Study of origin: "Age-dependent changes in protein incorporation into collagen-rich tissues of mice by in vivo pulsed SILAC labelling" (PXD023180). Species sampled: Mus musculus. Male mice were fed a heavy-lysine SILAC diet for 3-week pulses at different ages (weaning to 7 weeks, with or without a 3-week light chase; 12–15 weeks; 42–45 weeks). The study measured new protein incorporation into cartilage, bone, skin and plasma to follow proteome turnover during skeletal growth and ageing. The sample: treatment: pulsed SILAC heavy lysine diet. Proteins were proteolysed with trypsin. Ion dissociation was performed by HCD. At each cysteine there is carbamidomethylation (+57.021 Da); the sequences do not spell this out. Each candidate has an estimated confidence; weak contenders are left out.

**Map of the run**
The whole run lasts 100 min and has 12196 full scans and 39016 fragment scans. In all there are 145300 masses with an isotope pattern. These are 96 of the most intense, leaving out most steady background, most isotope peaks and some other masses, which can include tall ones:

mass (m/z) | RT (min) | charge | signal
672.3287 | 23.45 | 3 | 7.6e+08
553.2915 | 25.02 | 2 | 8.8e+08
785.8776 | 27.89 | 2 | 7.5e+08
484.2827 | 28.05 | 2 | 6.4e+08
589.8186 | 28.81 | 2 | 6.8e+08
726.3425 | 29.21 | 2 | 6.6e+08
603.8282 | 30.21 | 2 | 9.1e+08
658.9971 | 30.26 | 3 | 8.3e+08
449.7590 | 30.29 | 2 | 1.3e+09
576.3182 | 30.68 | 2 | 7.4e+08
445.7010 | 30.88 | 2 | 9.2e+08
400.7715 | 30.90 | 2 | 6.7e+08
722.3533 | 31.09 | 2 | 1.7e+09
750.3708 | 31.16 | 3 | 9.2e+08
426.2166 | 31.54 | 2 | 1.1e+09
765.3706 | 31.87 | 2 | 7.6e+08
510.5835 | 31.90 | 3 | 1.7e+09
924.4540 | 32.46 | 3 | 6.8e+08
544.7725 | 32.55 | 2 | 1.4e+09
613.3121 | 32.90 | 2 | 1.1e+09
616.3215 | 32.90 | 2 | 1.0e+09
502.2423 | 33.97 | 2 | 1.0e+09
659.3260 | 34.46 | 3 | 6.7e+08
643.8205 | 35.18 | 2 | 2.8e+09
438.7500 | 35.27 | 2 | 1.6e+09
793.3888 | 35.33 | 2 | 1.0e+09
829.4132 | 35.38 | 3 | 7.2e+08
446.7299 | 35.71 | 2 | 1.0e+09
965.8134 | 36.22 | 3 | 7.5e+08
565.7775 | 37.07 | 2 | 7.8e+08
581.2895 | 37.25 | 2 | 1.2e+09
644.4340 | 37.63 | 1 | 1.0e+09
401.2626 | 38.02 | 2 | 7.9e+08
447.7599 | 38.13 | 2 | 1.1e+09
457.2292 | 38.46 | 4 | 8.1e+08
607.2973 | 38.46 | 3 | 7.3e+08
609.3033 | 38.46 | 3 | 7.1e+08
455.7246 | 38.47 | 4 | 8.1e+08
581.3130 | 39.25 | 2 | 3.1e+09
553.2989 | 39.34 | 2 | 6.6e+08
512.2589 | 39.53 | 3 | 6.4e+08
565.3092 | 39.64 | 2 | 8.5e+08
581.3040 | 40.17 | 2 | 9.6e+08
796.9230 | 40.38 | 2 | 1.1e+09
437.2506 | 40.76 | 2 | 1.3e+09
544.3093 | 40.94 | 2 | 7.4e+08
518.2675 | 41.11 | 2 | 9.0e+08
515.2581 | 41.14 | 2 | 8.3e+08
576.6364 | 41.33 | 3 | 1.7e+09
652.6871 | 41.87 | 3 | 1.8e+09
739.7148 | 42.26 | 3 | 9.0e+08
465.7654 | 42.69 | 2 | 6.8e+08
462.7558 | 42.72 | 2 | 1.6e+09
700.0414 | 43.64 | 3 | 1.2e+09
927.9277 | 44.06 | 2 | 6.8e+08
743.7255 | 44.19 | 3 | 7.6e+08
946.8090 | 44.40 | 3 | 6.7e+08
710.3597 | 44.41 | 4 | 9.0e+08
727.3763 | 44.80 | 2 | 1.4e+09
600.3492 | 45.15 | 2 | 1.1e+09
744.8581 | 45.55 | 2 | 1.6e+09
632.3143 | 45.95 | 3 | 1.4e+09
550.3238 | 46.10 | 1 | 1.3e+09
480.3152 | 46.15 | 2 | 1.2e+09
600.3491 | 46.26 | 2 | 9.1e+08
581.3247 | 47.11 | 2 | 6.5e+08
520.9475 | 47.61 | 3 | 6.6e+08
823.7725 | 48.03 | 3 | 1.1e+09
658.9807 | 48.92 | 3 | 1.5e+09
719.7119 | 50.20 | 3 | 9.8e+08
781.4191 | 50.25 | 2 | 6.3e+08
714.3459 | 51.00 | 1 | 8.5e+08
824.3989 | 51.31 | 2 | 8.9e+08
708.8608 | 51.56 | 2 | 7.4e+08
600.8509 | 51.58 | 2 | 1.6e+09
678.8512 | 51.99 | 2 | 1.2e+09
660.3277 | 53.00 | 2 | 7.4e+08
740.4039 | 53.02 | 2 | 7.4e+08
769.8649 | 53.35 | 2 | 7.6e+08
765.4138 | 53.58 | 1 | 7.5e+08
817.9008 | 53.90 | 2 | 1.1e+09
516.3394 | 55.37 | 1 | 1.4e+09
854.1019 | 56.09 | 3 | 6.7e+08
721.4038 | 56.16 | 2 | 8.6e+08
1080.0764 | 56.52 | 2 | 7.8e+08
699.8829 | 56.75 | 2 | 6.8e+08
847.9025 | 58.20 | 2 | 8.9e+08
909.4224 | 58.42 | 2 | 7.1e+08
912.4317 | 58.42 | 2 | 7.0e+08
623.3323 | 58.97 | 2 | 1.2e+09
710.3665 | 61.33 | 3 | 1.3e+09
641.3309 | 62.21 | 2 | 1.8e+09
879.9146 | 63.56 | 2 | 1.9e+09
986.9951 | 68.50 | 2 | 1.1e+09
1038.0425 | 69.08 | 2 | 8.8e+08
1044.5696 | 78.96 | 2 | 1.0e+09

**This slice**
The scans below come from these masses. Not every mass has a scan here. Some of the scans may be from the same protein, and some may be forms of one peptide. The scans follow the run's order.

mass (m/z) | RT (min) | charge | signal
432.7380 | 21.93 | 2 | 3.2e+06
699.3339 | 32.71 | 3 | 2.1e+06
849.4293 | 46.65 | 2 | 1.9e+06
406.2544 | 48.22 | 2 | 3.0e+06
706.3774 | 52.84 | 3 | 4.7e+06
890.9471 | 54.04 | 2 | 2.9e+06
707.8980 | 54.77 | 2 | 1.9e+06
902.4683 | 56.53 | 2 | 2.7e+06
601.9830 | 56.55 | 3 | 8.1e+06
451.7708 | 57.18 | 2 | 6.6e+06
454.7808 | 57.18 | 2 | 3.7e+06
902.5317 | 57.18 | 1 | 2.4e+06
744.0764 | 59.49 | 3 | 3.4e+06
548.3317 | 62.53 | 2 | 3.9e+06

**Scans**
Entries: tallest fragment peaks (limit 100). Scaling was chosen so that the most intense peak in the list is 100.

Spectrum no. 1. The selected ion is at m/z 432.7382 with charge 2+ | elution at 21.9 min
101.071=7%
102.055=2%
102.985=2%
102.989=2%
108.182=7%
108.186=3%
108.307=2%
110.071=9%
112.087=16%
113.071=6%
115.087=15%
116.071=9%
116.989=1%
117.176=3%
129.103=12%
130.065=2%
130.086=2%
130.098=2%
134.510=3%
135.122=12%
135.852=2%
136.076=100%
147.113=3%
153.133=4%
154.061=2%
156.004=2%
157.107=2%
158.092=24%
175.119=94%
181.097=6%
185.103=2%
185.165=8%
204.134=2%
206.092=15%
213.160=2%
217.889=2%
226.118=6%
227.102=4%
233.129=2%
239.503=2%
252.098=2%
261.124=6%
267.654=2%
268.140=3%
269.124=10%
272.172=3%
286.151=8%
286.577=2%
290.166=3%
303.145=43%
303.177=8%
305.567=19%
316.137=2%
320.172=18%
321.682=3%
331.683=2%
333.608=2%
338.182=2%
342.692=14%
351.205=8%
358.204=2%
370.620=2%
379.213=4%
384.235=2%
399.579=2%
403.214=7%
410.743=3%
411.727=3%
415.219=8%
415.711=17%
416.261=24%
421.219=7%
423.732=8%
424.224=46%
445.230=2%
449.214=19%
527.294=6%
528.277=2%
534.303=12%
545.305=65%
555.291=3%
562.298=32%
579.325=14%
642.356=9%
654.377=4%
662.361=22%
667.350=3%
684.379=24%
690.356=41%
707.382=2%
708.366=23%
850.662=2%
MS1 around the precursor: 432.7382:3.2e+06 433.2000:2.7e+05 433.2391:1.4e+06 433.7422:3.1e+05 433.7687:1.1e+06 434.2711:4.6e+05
Sequence: no peptide assigned

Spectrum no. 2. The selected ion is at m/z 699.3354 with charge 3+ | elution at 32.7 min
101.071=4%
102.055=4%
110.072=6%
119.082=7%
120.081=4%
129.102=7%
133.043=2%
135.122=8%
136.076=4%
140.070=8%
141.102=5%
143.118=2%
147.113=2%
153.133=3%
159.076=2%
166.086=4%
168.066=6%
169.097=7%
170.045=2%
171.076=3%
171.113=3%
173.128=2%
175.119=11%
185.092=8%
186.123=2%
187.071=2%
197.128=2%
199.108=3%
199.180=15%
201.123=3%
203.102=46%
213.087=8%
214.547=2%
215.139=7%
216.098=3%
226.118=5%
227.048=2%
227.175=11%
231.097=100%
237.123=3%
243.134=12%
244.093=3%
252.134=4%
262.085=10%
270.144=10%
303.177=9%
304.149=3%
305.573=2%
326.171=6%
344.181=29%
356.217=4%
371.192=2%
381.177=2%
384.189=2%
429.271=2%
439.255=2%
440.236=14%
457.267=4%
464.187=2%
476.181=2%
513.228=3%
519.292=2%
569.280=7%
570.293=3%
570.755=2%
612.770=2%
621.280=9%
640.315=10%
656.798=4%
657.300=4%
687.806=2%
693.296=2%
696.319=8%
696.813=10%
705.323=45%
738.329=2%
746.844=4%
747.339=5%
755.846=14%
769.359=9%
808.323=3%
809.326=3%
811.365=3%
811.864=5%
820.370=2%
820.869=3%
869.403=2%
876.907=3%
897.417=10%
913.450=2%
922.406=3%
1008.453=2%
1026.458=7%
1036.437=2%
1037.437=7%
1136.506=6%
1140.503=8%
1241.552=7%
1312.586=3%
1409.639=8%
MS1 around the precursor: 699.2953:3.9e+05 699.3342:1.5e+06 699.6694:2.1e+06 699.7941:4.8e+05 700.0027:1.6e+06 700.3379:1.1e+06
Sequence: TEILETPATNEQEAEHQR (almost certain)
Marked peaks:
Q immonium 101.071
E immonium 102.055
H immonium 110.072
internal PA-CO 141.102
internal PA 169.097
internal TP-CO 171.113
y1 175.119
internal TP 199.108
internal IL-CO 199.180
a2 203.102
b2-H2O 213.087
internal EI-CO 215.139
internal TN 216.098
internal IL 227.175
b2 231.097
internal EI 243.134
internal NE 244.093
internal TPA-H2O 252.134
internal TPA 270.144
y2 303.177
b3-H2O 326.171
b3 344.181
internal EIL 356.217
internal TPAT 371.192
internal PATN 384.189
a4 429.271
b4-H2O 439.255
y3 440.236
b4 457.267
internal PATNE 513.228
y4 569.280
y9^2+ 570.755
y10-NH3^2+ 612.770
y10^2+ 621.280
y5 640.315
y11^2+ 656.798
y11^2+ iso1 657.300
y12-H2O^2+ 696.319
y12-NH3^2+ 696.813
y12^2+ 705.323
y13-H2O^2+ 746.844
y13-NH3^2+ 747.339
y13^2+ 755.846
y6 769.359
y14-H2O^2+ 811.365
y14-H2O^2+ iso1 811.864
y14^2+ 820.370
y14^2+ iso1 820.869
y15^2+ 876.907
y7 897.417
y8-H2O 1008.453
y8 1026.458
y9 1140.503
y10 1241.552
y11 1312.586
y12 1409.639

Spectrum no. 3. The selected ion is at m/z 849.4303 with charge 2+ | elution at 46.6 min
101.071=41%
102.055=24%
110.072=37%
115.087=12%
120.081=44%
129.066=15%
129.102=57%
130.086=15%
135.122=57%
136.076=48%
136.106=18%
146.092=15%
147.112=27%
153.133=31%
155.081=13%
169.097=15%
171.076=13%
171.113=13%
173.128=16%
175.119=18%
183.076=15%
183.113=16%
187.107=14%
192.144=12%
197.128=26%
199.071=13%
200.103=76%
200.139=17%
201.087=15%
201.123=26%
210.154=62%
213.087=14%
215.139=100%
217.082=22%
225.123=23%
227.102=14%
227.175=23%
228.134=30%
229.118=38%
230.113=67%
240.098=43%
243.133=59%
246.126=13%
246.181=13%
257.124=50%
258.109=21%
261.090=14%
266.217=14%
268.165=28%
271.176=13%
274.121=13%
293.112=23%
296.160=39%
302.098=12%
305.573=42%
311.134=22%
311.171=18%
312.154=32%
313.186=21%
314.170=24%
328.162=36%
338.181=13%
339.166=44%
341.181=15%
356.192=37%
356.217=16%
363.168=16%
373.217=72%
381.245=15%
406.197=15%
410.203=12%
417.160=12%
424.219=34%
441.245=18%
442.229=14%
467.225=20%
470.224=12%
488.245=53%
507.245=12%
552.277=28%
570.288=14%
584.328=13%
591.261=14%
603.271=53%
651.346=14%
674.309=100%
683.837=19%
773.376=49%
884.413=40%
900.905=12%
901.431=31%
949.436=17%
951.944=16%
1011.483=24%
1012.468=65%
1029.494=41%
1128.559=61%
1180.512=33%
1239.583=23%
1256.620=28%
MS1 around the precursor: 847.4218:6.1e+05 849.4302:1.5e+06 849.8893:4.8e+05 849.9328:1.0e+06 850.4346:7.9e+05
Sequence: ELAQQVQQVADDYGK[Label:13C(6)] (highly likely)
Marked peaks:
Q immonium 101.071
a1 102.055
y1-H2O 135.122
Y immonium 136.076
y1-NH3 136.106
y1 153.133
internal VA 171.113
y2-H2O 192.144
internal AQ 200.103
internal QV-CO 200.139
y2 210.154
a2 215.139
b2-H2O 225.123
internal QV 228.134
b2 243.133
internal QQ 257.124
b3-H2O 296.160
internal ADD 302.098
internal LAQ 313.186
b3 314.170
internal AQQ 328.162
y3-NH3 356.192
y3 373.217
b4-H2O 424.219
internal LAQQ 441.245
b4 442.229
y4 488.245
b5-H2O 552.277
b5 570.288
y5 603.271
b6-H2O 651.346
y6 674.309
y12-H2O^2+ 683.837
y7 773.376
y8-NH3 884.413
y8 901.431
y9-H2O 1011.483
y9-NH3 1012.468
y9 1029.494
y10 1128.559
y11-NH3 1239.583
y11 1256.620

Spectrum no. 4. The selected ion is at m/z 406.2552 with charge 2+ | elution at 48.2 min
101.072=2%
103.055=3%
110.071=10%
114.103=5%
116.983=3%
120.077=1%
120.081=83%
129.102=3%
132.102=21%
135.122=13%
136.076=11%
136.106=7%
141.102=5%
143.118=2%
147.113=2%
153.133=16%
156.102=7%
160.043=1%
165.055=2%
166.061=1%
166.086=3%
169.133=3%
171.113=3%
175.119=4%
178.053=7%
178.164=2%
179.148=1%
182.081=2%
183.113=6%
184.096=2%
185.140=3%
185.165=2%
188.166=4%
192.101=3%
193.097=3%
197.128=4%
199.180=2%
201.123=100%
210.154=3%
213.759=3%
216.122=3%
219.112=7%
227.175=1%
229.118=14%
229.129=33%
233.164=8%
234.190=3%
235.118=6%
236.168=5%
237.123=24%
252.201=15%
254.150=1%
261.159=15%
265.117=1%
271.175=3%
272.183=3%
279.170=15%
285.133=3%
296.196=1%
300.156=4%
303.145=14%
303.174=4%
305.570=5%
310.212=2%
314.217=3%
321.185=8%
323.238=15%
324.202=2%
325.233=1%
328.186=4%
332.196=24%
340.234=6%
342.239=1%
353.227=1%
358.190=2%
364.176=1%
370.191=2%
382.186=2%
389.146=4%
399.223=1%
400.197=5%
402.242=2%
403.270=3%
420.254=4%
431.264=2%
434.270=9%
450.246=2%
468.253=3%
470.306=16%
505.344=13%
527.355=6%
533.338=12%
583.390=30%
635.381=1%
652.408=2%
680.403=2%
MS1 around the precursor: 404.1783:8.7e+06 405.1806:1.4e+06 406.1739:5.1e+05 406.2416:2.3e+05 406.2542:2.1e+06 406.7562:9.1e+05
Sequence: DIIFAVK[Label:13C(6)] (almost certain)
Marked peaks:
F immonium 120.081
y1-H2O 135.122
y1-NH3 136.106
internal AV-CO 143.118
y1 153.133
internal AV 171.113
internal II-CO 199.180
a2 201.123
internal FA 219.112
internal II 227.175
b2 229.118
internal IF-CO 233.164
y2-H2O 234.190
y2 252.201
internal IF 261.159
y3 323.238
internal IFA 332.196
internal IFAV 431.264
y4 470.306
y5 583.390

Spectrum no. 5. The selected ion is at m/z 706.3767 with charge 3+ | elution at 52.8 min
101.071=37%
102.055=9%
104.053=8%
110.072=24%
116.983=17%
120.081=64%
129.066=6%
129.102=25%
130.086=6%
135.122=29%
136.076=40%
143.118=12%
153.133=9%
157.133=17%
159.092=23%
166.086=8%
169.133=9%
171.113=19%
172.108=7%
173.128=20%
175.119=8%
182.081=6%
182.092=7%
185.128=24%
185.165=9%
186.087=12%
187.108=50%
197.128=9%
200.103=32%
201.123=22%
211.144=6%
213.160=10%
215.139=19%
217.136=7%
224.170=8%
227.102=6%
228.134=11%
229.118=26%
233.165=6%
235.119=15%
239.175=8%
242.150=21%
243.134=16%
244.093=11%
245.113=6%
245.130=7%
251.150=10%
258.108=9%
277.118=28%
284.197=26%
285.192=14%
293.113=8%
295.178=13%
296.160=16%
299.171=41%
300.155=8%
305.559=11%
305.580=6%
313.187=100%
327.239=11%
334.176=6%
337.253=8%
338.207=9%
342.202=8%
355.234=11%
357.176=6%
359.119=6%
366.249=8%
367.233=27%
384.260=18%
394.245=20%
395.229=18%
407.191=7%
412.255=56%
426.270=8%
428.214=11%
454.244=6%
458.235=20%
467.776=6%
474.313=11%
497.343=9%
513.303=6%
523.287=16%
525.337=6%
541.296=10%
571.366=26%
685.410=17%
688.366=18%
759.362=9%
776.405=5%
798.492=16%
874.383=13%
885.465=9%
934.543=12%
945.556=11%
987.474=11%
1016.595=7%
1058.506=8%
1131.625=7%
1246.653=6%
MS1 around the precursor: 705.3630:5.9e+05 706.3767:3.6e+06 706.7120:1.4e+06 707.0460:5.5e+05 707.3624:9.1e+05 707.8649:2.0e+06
Sequence: LGQMLSIQDDAFINPHLAK[Label:13C(6)] (highly likely)
Marked peaks:
Q immonium 101.071
M immonium 104.053
H immonium 110.072
F immonium 120.081
y1-H2O 135.122
a2 143.118
y1 153.133
y3^2+ 169.133
b2 171.113
y2 224.170
b3 299.171
y3 337.253
y4 474.313
y5 571.366
y6 685.410
y7 798.492
y8 945.556
y9 1016.595
y10 1131.625
y11 1246.653

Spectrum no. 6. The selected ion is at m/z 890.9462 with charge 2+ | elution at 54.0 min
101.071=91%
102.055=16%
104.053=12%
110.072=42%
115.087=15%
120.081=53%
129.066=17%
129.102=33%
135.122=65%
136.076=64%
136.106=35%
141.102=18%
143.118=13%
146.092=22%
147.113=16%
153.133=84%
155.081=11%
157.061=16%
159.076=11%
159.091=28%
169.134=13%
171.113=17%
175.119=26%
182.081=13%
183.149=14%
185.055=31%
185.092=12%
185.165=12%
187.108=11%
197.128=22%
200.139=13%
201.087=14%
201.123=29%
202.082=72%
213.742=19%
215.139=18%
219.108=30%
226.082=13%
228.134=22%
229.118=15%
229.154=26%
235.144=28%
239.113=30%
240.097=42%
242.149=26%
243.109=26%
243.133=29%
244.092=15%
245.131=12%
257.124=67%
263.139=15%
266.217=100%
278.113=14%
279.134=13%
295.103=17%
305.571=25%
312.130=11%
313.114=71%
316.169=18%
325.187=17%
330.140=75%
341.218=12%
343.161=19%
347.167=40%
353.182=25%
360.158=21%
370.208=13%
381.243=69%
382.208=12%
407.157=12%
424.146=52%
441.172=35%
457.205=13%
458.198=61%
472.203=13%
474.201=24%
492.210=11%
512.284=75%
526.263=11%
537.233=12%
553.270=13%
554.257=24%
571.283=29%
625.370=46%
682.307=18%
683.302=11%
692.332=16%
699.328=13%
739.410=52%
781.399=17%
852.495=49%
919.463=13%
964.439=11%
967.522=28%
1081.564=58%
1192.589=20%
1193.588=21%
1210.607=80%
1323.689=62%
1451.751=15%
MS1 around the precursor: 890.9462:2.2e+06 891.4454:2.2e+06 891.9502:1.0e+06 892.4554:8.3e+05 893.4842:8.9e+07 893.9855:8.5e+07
Sequence: SNQQLENDLNLMDIK[Label:13C(6)] (almost certain)
Marked peaks:
Q immonium 101.071
E immonium 102.055
M immonium 104.053
y1-H2O 135.122
y1-NH3 136.106
y1 153.133
b2-NH3 185.055
internal LN-CO 200.139
internal DL-CO 201.123
b2 202.082
internal LE-CO 215.139
internal EN-H2O 226.082
internal LN 228.134
internal DL 229.118
internal QL 242.149
internal NQ 243.109
internal LE 243.133
internal EN 244.092
internal LM 245.131
internal QQ 257.124
y2 266.217
b3-H2O 312.130
b3-NH3 313.114
b3 330.140
internal LNL 341.218
internal NDL 343.161
internal LMD 360.158
internal QQL 370.208
y3 381.243
b4-NH3 441.172
internal NDLN 457.205
b4 458.198
internal LEND 472.203
internal NLMD 474.201
y4 512.284
b5-H2O 553.270
b5-NH3 554.257
b5 571.283
y5 625.370
b6-NH3 683.302
y6 739.410
y13-H2O^2+ 781.399
y7 852.495
y8 967.522
y9 1081.564
y10-H2O 1192.589
y10-NH3 1193.588
y10 1210.607
y11 1323.689
y12 1451.751

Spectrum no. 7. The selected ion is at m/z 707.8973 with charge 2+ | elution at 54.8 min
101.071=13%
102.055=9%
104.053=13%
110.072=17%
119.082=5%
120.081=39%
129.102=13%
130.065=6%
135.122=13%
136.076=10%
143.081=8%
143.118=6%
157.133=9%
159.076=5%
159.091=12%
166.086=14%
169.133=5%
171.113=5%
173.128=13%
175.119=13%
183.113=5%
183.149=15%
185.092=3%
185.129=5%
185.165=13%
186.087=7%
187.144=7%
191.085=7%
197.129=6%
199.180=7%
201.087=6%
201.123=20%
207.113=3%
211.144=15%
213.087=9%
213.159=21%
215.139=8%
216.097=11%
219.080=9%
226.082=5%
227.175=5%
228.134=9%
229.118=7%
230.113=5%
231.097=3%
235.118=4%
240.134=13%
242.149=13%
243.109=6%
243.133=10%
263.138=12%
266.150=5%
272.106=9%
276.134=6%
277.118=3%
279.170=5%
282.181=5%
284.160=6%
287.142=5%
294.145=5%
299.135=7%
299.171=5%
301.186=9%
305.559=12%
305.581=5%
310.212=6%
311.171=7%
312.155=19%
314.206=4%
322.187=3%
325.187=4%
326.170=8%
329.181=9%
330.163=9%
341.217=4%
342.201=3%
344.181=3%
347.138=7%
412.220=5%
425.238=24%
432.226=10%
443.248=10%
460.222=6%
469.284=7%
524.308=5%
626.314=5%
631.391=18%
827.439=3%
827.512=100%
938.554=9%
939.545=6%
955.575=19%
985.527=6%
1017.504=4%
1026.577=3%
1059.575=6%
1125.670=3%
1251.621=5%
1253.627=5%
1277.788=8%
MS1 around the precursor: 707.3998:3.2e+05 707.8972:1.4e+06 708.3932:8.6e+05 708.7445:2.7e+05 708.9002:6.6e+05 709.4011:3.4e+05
Sequence: MSAGLQPVPIVFR (almost certain)
Marked peaks:
Q immonium 101.071
M immonium 104.053
F immonium 120.081
y1 175.119
a2 191.085
internal SAG 216.097
b2 219.080
internal AGL 242.149
b3-H2O 272.106
internal GLQ 299.171
internal VPI 310.212
y2 322.187
internal QPV 325.187
internal SAGL 329.181
b4 347.138
a5 432.226
b5 460.222
y5 631.391
y7 827.512
y8 955.575
y10 1125.670

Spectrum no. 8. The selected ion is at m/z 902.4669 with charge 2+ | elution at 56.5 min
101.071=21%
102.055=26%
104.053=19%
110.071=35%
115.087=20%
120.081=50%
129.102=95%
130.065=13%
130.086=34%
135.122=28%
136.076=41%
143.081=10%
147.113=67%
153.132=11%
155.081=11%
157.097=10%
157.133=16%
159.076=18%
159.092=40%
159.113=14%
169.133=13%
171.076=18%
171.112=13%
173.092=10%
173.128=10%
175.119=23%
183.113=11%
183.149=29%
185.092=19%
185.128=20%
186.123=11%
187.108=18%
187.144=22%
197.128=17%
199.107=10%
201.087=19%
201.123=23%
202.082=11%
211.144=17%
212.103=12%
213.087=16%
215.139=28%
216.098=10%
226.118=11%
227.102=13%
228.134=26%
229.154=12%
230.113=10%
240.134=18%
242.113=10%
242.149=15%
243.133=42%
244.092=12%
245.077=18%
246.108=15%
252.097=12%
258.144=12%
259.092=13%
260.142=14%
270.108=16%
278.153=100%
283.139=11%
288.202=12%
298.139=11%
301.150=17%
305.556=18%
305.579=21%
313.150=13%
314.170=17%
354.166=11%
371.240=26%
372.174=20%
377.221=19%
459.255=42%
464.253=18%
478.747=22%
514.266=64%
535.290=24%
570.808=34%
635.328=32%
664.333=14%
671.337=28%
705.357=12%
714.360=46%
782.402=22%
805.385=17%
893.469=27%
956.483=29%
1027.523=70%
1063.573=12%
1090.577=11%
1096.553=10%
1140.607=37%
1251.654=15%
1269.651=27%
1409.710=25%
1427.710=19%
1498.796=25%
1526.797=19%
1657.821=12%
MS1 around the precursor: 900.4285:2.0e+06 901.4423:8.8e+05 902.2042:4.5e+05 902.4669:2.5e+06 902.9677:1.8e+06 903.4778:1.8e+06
Sequence: TIRPMDIEAIEASVMK (almost certain)
Marked peaks:
E immonium 102.055
M immonium 104.053
y1-H2O 129.102
y1-NH3 130.086
y1 147.113
a2 187.144
b2-H2O 197.128
b2 215.139
internal ASV-H2O 240.134
internal ASV 258.144
y2-H2O 260.142
y2 278.153
internal IEA 314.170
b3 371.240
y3 377.221
y4 464.253
b8^2+ 478.747
b9^2+ 514.266
y5 535.290
b10^2+ 570.808
b11^2+ 635.328
y6 664.333
b13-H2O^2+ 705.357
b6 714.360
precursor-H2O^2+ 893.469
b8 956.483
b9 1027.523
y10 1090.577
b10 1140.607
b11 1269.651
b13-H2O 1409.710
b13 1427.710
a14 1498.796
b14 1526.797
b15 1657.821

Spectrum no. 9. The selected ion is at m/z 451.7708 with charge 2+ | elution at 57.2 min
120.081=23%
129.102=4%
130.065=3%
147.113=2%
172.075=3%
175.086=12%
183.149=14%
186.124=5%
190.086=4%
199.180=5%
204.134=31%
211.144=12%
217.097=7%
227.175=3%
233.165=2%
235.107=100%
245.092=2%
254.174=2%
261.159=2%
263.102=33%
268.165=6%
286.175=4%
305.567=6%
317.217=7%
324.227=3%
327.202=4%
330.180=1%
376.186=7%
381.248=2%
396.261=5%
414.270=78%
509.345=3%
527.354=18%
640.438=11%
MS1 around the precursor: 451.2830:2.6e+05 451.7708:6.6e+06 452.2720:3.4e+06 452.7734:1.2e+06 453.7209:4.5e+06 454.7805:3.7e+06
Sequence: DFLIPIGK (almost certain)
Marked peaks:
F immonium 120.081
y1-H2O 129.102
y1 147.113
internal IP-CO 183.149
y2-H2O 186.124
internal LI-CO 199.180
y2 204.134
internal IP 211.144
internal LI 227.175
internal FL-CO 233.165
a2 235.107
b2-H2O 245.092
internal FL 261.159
b2 263.102
internal PIG 268.165
y3 317.217
internal LIP 324.227
b3 376.186
internal IPIG 381.248
y4-H2O 396.261
y4 414.270
y5 527.354
y6 640.438

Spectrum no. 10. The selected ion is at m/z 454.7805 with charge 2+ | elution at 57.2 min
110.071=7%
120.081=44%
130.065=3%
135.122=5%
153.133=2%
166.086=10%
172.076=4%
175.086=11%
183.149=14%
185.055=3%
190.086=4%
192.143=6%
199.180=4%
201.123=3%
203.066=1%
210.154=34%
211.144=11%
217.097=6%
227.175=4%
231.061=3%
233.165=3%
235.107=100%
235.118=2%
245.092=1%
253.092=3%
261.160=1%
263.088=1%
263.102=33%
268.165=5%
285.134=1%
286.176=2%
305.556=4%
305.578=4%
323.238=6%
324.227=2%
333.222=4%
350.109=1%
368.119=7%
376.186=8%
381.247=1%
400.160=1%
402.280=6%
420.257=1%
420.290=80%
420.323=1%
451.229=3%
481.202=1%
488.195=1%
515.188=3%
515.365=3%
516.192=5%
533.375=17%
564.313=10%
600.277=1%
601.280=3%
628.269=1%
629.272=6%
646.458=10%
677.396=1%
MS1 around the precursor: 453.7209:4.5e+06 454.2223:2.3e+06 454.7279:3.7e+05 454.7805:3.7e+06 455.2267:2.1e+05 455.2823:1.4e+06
Against scan 9, the neutral mass is about 6.02 Da heavier. Shared peaks include scan 9's b2 and b3. Moved by the same mass: that scan's y1 to 153.133, y2 to 210.154, y3 to 323.238, y4 to 420.290, y5 to 533.375.
Sequence: DFLIPIGK[Label:13C(6)] (almost certain)
Marked peaks:
F immonium 120.081
y1-H2O 135.122
y1 153.133
internal IP-CO 183.149
y2-H2O 192.143
internal LI-CO 199.180
y2 210.154
internal IP 211.144
internal LI 227.175
internal FL-CO 233.165
a2 235.107
b2-H2O 245.092
internal FL 261.160
b2 263.102
internal PIG 268.165
y3 323.238
internal LIP 324.227
b3 376.186
internal IPIG 381.247
y4-H2O 402.280
y4 420.290
y5 533.375
y6 646.458

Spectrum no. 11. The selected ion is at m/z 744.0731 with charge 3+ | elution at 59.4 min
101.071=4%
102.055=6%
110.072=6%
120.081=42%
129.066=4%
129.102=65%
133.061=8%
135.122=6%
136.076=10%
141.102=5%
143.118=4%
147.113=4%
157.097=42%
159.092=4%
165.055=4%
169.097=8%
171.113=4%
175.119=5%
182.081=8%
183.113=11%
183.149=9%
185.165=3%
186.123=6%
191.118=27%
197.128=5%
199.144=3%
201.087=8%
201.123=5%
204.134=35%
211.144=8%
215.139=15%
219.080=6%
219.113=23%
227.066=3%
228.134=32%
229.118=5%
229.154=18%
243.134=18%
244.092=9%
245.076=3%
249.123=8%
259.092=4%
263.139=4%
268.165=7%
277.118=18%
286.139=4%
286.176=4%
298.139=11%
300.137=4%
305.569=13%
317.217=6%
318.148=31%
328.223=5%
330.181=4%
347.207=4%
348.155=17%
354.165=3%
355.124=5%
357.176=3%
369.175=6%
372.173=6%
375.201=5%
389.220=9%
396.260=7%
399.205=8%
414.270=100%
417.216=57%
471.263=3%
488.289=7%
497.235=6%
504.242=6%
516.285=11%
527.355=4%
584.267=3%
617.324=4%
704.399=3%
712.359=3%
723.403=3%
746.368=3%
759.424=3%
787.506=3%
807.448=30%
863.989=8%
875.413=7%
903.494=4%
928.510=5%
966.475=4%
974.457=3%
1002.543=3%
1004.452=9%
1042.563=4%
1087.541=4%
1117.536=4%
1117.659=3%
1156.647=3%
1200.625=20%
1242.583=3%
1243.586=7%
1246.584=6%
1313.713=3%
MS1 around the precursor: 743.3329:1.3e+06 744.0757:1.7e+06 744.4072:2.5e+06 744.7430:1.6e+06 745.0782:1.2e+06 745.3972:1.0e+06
Relative to scan 9, this peptide measures about 1327.67 Da heavier. Recurring here: that scan's y1, y2, y3, y4 and y5.
Sequence: GVAFELPAEAQSKDFLIPIGK (almost certain)
Marked peaks:
Q immonium 101.071
E immonium 102.055
F immonium 120.081
a2 129.102
y1 147.113
b2 157.097
y2-H2O 186.123
y2 204.134
b3 228.134
internal PIG 268.165
internal PAE 298.139
y3 317.217
a4 347.207
internal AFE 348.155
internal PAEA 369.175
b4 375.201
y4-H2O 396.260
y4 414.270
internal PAEAQ 497.235
b5 504.242
y5 527.355
internal PAEAQS 584.267
b6 617.324
y13^2+ 723.403
y7 787.506
y15^2+ 807.448
y16^2+ 863.989
y17^2+ 928.510
b20^2+ 1042.563
y10 1117.659

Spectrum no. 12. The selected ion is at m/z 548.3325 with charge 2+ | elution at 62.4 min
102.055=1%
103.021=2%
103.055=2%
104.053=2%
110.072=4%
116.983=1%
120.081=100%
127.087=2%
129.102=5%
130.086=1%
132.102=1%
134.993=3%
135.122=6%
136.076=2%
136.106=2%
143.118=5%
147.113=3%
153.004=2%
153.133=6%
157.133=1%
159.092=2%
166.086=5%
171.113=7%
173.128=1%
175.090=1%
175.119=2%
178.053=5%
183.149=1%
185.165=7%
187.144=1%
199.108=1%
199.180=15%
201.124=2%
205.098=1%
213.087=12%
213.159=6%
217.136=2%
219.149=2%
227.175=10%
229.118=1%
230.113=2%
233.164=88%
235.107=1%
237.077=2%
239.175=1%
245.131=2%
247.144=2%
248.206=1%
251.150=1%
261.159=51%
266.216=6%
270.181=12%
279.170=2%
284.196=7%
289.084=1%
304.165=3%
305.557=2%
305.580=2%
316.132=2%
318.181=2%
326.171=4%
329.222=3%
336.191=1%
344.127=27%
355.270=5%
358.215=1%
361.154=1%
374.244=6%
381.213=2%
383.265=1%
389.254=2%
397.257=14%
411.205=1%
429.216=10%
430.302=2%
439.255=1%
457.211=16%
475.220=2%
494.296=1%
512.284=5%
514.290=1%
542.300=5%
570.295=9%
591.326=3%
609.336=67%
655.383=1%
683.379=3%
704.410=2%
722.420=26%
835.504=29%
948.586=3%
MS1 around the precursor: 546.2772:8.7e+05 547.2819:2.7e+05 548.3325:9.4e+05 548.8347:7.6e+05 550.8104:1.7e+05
Sequence: FLILPDMLK[Label:13C(6)] (almost certain)
Marked peaks:
M immonium 104.053
F immonium 120.081
y1-H2O 135.122
y1-NH3 136.106
y1 153.133
internal LI-CO 199.180
internal PD 213.087
internal ML-CO 217.136
internal LI 227.175
a2 233.164
internal ML 245.131
y2-H2O 248.206
b2 261.159
y2 266.216
internal LPD 326.171
internal PDM 344.127
b3 374.244
y3 397.257
internal ILPD 439.255
internal LPDM 457.211
y4 512.284
y5-H2O 591.326
y5 609.336
y6-H2O 704.410
y6 722.420
y7 835.504
y8 948.586

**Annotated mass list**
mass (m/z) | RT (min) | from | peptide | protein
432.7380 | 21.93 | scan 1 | unknown | -
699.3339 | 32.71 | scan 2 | TEILETPATNEQEAEHQR | Iqgap1
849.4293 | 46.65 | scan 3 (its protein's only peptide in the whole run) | ELAQQVQQVADDYGK[Label:13C(6)] | Ddx17 (rests on one peptide)
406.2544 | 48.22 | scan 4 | DIIFAVK[Label:13C(6)] | Pdhb
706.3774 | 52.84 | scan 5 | LGQMLSIQDDAFINPHLAK[Label:13C(6)] | Coq8a
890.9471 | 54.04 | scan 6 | SNQQLENDLNLMDIK[Label:13C(6)] | Iqgap1
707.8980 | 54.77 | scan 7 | MSAGLQPVPIVFR | Pdhb
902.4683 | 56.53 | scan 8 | TIRPMDIEAIEASVMK | Pdhb
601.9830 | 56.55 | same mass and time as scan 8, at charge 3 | TIRPMDIEAIEASVMK | Pdhb
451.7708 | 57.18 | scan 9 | DFLIPIGK | Pdhb
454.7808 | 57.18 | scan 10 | DFLIPIGK[Label:13C(6)] | Pdhb
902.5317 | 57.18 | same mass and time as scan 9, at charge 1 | DFLIPIGK | Pdhb
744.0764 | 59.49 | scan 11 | GVAFELPAEAQSKDFLIPIGK | Pdhb
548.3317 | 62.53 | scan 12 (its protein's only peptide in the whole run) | FLILPDMLK[Label:13C(6)] | Snrpd3 (rests on one peptide)

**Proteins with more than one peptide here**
- Scans 2 and 6: 2 peptides of Ras GTPase-activating-like protein IQGAP1 (Iqgap1, Q9JKF1). These scans cover residues 902-916 and 1405-1422 of its 1657 residues.
- Scans 4, 7, 8, 9, 10 and 11: 5 peptides of Pyruvate dehydrogenase E1 component subunit beta, mitochondrial (Pdhb, Q9D051). These scans cover residues 133-145, 207-227, 270-285 and 348-354 of its 359 residues.